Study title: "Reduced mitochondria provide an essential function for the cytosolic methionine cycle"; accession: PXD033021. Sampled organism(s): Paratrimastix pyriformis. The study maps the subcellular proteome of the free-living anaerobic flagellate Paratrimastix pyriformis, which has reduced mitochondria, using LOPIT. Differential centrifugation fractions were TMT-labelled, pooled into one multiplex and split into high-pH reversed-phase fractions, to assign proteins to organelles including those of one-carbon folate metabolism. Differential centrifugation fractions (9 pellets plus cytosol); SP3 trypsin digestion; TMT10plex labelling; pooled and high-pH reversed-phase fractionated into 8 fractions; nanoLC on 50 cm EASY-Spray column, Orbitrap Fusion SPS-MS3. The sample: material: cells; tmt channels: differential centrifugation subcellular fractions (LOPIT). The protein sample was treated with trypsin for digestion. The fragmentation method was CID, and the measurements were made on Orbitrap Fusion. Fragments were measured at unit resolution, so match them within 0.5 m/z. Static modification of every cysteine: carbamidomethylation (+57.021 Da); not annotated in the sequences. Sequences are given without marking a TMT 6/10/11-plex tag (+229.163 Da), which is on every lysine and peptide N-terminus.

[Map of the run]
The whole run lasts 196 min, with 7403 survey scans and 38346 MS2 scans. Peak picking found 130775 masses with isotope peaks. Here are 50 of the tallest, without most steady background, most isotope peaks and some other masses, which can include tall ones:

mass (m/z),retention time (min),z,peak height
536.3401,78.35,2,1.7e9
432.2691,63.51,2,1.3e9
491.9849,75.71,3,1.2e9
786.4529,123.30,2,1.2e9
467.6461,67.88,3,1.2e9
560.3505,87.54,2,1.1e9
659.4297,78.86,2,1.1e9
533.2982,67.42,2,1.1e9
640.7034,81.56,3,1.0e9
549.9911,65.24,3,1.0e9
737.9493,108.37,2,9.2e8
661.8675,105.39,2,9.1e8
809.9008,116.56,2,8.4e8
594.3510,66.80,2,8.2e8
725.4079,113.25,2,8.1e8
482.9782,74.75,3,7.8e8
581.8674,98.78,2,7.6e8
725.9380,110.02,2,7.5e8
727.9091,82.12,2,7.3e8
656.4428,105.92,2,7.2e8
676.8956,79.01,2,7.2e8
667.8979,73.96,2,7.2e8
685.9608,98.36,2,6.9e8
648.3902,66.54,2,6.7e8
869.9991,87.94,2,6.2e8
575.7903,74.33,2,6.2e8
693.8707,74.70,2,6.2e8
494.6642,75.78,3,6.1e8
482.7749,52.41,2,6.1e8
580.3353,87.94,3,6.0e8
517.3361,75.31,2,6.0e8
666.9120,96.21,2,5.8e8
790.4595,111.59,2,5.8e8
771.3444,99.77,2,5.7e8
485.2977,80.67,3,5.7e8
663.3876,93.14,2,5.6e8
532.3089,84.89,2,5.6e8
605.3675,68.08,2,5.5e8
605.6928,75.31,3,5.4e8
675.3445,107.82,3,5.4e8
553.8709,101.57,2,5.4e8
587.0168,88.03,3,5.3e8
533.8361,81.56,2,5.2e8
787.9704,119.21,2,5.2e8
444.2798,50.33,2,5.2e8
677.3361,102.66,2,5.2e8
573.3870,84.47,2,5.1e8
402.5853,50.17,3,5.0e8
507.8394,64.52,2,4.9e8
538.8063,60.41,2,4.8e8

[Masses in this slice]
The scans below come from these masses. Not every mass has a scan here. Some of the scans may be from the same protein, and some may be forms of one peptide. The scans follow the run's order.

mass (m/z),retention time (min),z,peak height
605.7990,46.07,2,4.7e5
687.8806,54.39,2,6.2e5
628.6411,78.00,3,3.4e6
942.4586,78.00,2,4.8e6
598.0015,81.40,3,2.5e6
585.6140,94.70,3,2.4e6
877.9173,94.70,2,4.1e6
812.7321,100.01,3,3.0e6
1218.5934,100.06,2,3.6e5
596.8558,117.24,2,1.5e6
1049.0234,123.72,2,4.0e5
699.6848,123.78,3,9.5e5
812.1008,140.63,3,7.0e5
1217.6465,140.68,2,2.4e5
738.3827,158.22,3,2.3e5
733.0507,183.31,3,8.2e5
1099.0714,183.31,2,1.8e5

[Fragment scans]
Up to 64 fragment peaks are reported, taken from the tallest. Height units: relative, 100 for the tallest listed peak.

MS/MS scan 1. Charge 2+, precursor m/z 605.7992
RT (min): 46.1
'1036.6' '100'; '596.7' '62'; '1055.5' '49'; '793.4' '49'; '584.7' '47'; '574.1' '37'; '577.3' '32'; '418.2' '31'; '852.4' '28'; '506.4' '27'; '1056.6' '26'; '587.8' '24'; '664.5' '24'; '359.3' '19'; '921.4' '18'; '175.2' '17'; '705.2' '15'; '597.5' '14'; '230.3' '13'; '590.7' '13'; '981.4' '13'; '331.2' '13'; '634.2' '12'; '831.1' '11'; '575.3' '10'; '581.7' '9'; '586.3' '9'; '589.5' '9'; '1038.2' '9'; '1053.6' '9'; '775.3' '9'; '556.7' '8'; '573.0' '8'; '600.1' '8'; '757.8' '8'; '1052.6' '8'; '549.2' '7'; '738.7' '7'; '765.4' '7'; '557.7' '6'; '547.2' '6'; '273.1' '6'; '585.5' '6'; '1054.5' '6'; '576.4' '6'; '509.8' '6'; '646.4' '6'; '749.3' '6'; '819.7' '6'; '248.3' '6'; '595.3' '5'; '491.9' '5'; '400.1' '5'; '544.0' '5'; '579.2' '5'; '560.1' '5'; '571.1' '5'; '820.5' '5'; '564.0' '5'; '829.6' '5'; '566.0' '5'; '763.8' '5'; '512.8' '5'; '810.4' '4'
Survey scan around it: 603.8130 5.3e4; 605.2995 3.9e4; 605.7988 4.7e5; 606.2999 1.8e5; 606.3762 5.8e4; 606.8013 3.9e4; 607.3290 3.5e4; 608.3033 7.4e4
Suggested sequence: EFASEQDR
Assignment confidence: very high
Peak assignments: y1 (175.2), y3 (418.2), y4 (547.2), y5 (634.2), y7 (852.4), b1 (359.3), b2 (506.4), b3 (577.3), b4 (664.5), b5 (793.4), b6 (921.4), b7 (1036.6), y2-NH3 (273.1), y3-H2O (400.1), b4-H2O (646.4), a1 (331.2), a5 (765.4), p-H2O++ (596.7)

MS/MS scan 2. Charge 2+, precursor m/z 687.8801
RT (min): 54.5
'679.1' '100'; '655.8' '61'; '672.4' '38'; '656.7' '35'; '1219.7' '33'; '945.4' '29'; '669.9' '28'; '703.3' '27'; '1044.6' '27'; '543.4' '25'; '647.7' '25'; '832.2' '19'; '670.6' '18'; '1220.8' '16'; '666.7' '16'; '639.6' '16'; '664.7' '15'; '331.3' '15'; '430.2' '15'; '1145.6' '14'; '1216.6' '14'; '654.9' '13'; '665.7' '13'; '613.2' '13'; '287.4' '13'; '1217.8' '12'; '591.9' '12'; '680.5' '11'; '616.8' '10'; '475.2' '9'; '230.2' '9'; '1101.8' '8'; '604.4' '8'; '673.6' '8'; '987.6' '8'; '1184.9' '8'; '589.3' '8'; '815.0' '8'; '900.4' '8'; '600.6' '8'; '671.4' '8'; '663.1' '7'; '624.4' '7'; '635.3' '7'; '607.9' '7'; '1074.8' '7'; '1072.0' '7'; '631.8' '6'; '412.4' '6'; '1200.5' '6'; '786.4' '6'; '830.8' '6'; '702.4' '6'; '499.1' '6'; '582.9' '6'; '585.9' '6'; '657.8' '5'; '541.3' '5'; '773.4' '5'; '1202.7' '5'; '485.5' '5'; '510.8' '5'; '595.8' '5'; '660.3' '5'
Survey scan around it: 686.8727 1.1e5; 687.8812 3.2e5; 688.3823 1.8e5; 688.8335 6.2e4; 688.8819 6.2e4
Suggested sequence: TVLENNSNVR
Assignment confidence: very high
Peak assignments: y4 (475.2), y5 (589.3), y6 (703.3), y7 (832.2), y8 (945.4), y9 (1044.6), b1 (331.3), b2 (430.2), b3 (543.4), b4 (672.4), b5 (786.4), b6 (900.4), b7 (987.6), b8 (1101.8), b9 (1200.5), b2-H2O (412.4), p-H2O++ (679.1), b4 M+1 (673.6)

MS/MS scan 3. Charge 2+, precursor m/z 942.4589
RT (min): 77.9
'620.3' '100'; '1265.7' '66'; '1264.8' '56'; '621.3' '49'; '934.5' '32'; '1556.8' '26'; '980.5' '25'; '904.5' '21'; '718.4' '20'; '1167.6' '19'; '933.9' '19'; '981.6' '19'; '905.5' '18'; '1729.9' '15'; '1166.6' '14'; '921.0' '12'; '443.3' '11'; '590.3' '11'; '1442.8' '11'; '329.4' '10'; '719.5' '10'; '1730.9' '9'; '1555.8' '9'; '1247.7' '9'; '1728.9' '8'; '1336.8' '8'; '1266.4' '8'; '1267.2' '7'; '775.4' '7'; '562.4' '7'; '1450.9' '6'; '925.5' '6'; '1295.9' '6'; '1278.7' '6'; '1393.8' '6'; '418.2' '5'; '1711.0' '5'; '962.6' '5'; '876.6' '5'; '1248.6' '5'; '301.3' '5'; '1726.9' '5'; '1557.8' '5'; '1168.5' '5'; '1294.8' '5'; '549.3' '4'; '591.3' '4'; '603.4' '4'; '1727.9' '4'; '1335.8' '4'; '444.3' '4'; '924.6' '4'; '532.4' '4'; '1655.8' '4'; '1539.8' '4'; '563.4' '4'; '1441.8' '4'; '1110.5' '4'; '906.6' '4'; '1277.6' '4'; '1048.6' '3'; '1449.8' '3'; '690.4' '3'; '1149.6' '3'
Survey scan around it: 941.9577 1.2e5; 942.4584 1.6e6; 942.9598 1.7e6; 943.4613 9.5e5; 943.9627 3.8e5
Suggested sequence: VNFQGEGSTDAGGPYR
Assignment confidence: very high
Peak assignments: y5 (549.3), y6 (620.3), y10 (980.5), y12 (1166.6), y15 (1555.8), b1 (329.4), b2 (443.3), b3 (590.3), b4 (718.4), b5 (775.4), b6 (904.5), b8 (1048.6), b9 (1149.6), b10 (1264.8), b11 (1335.8), b13 (1449.8), y3-NH3 (418.2), y5-NH3 (532.4), y6-NH3 (603.4), y10-H2O (962.6), y13-NH3 (1277.6), b10-NH3 (1247.7), a1 (301.3), a3 (562.4), a4 (690.4), a6 (876.6), b2 M+1 (444.3), b3 M+1 (591.3), y6 M+1 (621.3), b4 M+1 (719.5), y10 M+1 (981.6), b10-NH3 M+1 (1248.6)

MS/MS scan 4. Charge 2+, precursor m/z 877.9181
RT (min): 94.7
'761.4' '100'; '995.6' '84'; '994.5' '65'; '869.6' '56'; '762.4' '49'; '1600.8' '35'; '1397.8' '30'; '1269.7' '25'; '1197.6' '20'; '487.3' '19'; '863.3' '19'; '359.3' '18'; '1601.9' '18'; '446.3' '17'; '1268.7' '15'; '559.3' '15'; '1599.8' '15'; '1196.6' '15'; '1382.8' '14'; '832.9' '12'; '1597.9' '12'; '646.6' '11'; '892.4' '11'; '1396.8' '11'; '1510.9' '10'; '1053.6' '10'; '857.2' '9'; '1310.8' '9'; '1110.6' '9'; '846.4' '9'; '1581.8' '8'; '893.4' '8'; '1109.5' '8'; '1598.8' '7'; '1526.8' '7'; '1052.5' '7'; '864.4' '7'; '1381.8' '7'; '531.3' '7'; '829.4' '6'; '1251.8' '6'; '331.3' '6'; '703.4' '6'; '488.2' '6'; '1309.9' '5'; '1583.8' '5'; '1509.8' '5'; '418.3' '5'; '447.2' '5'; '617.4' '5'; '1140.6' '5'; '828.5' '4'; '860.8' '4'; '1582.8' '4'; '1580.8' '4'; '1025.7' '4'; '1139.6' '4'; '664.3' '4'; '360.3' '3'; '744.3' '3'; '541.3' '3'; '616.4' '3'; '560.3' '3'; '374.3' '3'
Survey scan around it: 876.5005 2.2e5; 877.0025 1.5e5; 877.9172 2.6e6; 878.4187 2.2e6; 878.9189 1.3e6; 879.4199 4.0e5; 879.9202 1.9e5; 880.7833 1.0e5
Suggested sequence: ESLSDMCSELQAR
Assignment confidence: very high
Peak assignments: y3 (374.3), y4 (487.3), y5 (616.4), y6 (703.4), y7 (863.3), y8 (994.5), y9 (1109.5), y10 (1196.6), y12 (1396.8), b1 (359.3), b2 (446.3), b3 (559.3), b4 (646.6), b5 (761.4), b6 (892.4), b7 (1052.5), b8 (1139.6), b9 (1268.7), b10 (1381.8), b11 (1509.8), b12 (1580.8), y7-NH3 (846.4), b3-H2O (541.3), a1 (331.3), a2 (418.3), a3 (531.3), b1 M+1 (360.3), b2 M+1 (447.2), y4 M+1 (488.2), b3 M+1 (560.3), b5 M+1 (762.4), y7 M+1 (864.4)

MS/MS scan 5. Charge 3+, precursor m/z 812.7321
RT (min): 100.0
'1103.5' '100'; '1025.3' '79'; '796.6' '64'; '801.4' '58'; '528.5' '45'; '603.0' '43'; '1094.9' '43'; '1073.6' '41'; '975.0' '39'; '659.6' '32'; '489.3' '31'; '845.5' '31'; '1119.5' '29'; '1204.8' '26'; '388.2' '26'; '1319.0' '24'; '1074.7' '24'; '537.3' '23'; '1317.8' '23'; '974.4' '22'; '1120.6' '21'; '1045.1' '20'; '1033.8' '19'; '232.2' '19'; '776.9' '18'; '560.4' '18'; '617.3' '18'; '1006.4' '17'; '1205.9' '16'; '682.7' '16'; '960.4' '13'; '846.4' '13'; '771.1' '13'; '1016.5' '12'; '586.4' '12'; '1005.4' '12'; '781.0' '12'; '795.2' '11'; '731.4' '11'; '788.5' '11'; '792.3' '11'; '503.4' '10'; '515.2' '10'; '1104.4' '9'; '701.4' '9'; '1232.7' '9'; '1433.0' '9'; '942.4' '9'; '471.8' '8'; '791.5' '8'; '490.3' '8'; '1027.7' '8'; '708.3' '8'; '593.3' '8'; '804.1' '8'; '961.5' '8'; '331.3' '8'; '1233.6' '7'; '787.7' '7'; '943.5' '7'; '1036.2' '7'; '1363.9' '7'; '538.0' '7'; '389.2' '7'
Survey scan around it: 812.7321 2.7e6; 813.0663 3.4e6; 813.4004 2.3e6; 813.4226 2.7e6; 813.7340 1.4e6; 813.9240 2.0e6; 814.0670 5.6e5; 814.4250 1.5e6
Suggested sequence: TALADGDSIMINCGGNQTGVGR
Assignment confidence: very high
Peak assignments: y2 (232.2), y4 (388.2), y5 (489.3), y7 (731.4), y8 (788.5), y9 (845.5), y10 (1005.4), y10++ (503.4), y11 (1119.5), y11++ (560.4), y12 (1232.7), y13 (1363.9), y13++ (682.7), b4 (586.4), b5 (701.4), b8 (960.4), b9 (1073.6), b9++ (537.3), b10 (1204.8), b10++ (603.0), b11 (1317.8), b11++ (659.6), b13++ (796.6), b17++ (974.4), b18++ (1025.3), b20++ (1103.5), b8-H2O (942.4), b13-H2O++ (787.7), y6 or y12++ (617.3), y4 M+1 (389.2), y5 M+1 (490.3), y9 M+1 (846.4), b9 M+1 (1074.7), y11 M+1 (1120.6), b10 M+1 (1205.9), y12 M+1 (1233.6)

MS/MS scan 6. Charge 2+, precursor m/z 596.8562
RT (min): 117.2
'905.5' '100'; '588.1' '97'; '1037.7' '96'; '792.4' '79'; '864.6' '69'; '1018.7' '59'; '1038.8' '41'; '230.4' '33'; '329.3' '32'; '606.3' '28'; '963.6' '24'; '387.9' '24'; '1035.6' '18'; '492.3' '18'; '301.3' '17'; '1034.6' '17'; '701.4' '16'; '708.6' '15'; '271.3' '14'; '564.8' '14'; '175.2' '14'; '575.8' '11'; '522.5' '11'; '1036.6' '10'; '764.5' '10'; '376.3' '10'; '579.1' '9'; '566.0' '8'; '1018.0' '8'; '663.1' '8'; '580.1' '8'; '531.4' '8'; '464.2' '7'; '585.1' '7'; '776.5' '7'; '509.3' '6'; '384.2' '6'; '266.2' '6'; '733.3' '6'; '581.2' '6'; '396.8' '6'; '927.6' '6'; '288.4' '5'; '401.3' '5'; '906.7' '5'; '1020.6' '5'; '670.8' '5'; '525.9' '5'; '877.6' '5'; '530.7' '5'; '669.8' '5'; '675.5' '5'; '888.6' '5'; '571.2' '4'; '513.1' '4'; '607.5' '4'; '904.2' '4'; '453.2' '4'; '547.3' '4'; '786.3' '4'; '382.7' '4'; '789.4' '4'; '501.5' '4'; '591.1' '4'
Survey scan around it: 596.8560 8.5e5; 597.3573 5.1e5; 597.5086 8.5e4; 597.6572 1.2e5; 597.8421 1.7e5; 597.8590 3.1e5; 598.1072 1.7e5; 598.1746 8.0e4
Suggested sequence: VYNWLLR
Assignment confidence: very high
Peak assignments: y1 (175.2), y2 (288.4), y3 (401.3), y5 (701.4), y6 (864.6), b1 (329.3), b2 (492.3), b3 (606.3), b4 (792.4), b5 (905.5), b6 (1018.7), y2-NH3 (271.3), y3-NH3 (384.2), b5-NH3 (888.6), a1 (301.3), a2 (464.2), a4 (764.5), a5 (877.6), p-H2O++ (588.1), b3 M+1 (607.5), b5 M+1 (906.7)

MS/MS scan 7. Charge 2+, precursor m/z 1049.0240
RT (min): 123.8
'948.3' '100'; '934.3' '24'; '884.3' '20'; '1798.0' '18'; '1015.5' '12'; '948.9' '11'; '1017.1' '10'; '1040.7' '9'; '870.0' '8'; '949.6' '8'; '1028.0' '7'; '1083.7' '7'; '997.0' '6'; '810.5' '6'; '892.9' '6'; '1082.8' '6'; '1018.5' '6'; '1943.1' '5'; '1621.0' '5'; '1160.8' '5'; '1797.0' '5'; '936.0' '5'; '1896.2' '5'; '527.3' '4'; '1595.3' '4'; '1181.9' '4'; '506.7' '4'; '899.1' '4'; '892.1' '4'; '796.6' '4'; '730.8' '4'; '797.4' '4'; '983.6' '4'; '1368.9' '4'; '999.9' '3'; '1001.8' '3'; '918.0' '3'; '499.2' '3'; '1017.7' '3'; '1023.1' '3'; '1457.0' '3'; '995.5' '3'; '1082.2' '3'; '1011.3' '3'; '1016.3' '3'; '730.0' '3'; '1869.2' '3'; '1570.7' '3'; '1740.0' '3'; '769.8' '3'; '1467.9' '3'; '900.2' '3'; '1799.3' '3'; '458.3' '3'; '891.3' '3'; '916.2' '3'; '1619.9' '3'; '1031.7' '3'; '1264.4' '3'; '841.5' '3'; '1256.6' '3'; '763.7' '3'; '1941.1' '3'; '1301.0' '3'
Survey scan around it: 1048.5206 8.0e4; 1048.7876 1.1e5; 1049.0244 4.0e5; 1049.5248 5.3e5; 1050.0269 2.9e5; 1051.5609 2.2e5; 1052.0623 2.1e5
Suggested sequence: APEASRPWGFGAYFQPS
Assignment confidence: very high
Peak assignments: y11 (1256.6), y14 (1570.7), y16 (1797.0), b3 (527.3), b6 (841.5), b13 (1619.9), b14++ (884.3), b15++ (948.3), a3 (499.2)

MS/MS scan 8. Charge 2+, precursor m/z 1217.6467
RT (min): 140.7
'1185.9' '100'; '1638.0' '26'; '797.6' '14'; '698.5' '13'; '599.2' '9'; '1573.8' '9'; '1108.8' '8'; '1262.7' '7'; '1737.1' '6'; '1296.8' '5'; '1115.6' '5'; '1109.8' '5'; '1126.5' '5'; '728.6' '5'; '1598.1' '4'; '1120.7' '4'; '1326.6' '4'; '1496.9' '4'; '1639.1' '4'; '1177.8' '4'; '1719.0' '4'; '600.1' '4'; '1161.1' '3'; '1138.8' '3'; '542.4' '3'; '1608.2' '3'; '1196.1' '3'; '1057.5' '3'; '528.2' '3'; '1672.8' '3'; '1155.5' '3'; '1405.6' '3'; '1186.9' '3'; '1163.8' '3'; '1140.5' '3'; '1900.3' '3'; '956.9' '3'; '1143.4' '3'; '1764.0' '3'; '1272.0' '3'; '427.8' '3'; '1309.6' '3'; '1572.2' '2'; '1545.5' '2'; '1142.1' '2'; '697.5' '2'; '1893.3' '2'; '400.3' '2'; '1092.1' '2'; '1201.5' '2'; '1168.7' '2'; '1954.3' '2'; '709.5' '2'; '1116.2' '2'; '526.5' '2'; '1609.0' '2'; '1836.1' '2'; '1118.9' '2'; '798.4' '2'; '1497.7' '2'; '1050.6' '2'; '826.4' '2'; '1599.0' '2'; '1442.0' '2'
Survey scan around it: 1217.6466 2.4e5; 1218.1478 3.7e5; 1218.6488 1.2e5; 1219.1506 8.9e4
Suggested sequence: GLQAVVPVDYLNVM(+15.99)TGDELR
Assignment confidence: very high
Peak assignments: y9 (1050.6), y10 (1163.8), y14 (1638.0), y15 (1737.1), y16 (1836.1), b4 (599.2), b5 (698.5), b6 (797.6), b9 (1108.8), b13 (1598.1), y15-H2O (1719.0), b4 M+1 (600.1), b6 M+1 (798.4), b9 M+1 (1109.8), b13 M+1 (1599.0), y14 M+1 (1639.1)

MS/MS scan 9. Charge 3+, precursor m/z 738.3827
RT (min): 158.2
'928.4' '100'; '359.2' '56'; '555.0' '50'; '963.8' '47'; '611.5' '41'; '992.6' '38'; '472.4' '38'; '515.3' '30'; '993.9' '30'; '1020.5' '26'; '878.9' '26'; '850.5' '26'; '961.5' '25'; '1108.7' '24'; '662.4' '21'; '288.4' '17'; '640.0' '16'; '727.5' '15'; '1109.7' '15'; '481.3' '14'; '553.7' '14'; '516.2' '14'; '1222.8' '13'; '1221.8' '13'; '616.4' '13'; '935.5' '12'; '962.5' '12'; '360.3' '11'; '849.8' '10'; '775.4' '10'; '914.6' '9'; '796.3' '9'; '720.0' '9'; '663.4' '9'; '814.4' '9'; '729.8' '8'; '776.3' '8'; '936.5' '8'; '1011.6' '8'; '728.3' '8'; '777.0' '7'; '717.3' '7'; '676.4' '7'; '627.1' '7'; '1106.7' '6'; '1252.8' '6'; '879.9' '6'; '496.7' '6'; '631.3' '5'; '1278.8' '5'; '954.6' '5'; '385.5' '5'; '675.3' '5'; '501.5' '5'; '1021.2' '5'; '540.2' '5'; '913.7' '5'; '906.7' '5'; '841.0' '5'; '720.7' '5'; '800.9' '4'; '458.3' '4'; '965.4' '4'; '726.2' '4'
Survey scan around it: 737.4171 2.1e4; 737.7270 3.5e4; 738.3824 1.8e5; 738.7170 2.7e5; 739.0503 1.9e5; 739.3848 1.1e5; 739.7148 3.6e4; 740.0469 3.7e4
Suggested sequence: AEADPTFFLGCLM(+15.99)GVALR
Assignment confidence: very high
Peak assignments: y2 (288.4), y3 (359.2), y4 (458.3), y5 (515.3), y6 (662.4), y7 (775.4), y8 (935.5), y9 (992.6), y9++ (496.7), y10++ (553.7), y11 (1252.8), y11++ (627.1), b3 (501.5), b4 (616.4), b6 (814.4), b7 (961.5), b8 (1108.7), b8++ (555.0), b9 (1221.8), b9++ (611.5), b10 (1278.8), b10++ (640.0), b11++ (720.0), b14++ (878.9), b15++ (928.4), b16++ (963.8), b17++ (1020.5), b6-H2O (796.3), b13-H2O++ (841.0), b16-H2O++ (954.6), y3 M+1 (360.3), y6 M+1 (663.4), y8 M+1 (936.5), b7 M+1 (962.5), b8 M+1 (1109.7)

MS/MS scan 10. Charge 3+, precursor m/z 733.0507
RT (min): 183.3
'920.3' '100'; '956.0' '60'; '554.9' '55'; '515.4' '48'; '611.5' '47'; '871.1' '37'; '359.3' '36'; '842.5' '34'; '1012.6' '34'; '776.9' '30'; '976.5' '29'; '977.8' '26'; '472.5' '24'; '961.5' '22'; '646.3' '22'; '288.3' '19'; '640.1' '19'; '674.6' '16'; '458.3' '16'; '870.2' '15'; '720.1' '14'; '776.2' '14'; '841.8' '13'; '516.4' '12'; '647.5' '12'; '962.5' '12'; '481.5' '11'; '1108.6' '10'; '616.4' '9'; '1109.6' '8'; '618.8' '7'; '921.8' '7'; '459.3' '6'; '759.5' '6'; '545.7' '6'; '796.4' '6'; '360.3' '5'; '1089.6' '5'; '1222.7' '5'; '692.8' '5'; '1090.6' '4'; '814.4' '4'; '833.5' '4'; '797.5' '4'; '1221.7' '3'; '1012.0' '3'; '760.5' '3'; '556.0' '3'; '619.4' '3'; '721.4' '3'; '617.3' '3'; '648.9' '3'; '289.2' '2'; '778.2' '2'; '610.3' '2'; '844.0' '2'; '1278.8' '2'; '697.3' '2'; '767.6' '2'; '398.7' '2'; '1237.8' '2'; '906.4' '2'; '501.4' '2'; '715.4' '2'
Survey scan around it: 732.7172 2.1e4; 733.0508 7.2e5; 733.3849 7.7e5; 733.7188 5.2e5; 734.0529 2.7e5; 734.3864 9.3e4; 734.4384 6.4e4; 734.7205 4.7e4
Compared with scan 9, the neutral mass is about 16.00 Da lighter. Recurring here: that scan's b9++, b10, b10++, b11++, y2, y3, y4 and y5. Moved by the same mass, divided by the ion's charge: that scan's b15++ to 920.3, y6 to 646.3, y7 to 759.5, y9 to 976.5, y11++ to 618.8.
Suggested sequence: AEADPTFFLGCLMGVALR
Assignment confidence: very high
Peak assignments: y2 (288.3), y3 (359.3), y4 (458.3), y5 (515.4), y6 (646.3), y7 (759.5), y9 (976.5), y10 (1089.6), y11++ (618.8), b3 (501.4), b4 (616.4), b6 (814.4), b7 (961.5), b7++ (481.5), b8 (1108.6), b8++ (554.9), b9 (1221.7), b9++ (611.5), b10 (1278.8), b10++ (640.1), b11++ (720.1), b12++ (776.9), b13++ (841.8), b14++ (870.2), b15++ (920.3), b17++ (1012.0), b6-H2O (796.4), b12-H2O++ (767.6), y3 M+1 (360.3), y4 M+1 (459.3), y5 M+1 (516.4), b4 M+1 (617.3), y6 M+1 (647.5), y7 M+1 (760.5), b6-H2O M+1 (797.5), b7 M+1 (962.5), b8 M+1 (1109.6)

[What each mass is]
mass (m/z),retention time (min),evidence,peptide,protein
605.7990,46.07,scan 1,EFASEQDR,HECT E3 ubiquitin ligase (A0ABQ8U8Q8)
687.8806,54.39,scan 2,TVLENNSNVR,HECT E3 ubiquitin ligase (A0ABQ8U8Q8)
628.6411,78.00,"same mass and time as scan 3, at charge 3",VNFQGEGSTDAGGPYR,HECT E3 ubiquitin ligase (A0ABQ8U8Q8)
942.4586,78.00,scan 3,VNFQGEGSTDAGGPYR,HECT E3 ubiquitin ligase (A0ABQ8U8Q8)
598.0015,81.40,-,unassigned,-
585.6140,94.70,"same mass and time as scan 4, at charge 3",ESLSDMCSELQAR,HECT E3 ubiquitin ligase (A0ABQ8U8Q8)
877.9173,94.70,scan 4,ESLSDMCSELQAR,HECT E3 ubiquitin ligase (A0ABQ8U8Q8)
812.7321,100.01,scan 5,TALADGDSIMINCGGNQTGVGR,HECT E3 ubiquitin ligase (A0ABQ8U8Q8)
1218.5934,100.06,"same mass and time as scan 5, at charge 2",TALADGDSIMINCGGNQTGVGR,HECT E3 ubiquitin ligase (A0ABQ8U8Q8)
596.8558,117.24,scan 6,VYNWLLR,HECT E3 ubiquitin ligase (A0ABQ8U8Q8)
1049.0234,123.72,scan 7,APEASRPWGFGAYFQPS,HECT E3 ubiquitin ligase (A0ABQ8U8Q8)
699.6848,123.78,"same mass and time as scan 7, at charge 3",APEASRPWGFGAYFQPS,HECT E3 ubiquitin ligase (A0ABQ8U8Q8)
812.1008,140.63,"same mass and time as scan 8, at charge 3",GLQAVVPVDYLNVM(+15.99)TGDELR,HECT E3 ubiquitin ligase (A0ABQ8U8Q8)
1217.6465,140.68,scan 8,GLQAVVPVDYLNVM(+15.99)TGDELR,HECT E3 ubiquitin ligase (A0ABQ8U8Q8)
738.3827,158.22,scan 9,AEADPTFFLGCLM(+15.99)GVALR,HECT E3 ubiquitin ligase (A0ABQ8U8Q8)
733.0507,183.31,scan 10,AEADPTFFLGCLMGVALR,HECT E3 ubiquitin ligase (A0ABQ8U8Q8)
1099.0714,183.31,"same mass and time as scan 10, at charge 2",AEADPTFFLGCLMGVALR,HECT E3 ubiquitin ligase (A0ABQ8U8Q8)

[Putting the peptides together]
- Scans 1, 2, 3, 4, 5, 6, 7, 8, 9 and 10: 9 peptides of HECT E3 ubiquitin ligase (PAPYR_11101, A0ABQ8U8Q8). These scans cover residues 2831-2852, 2859-2868, 2882-2898, 3016-3023, 3035-3041, 3198-3226, 3281-3298 and 3432-3451 of its 3582 residues.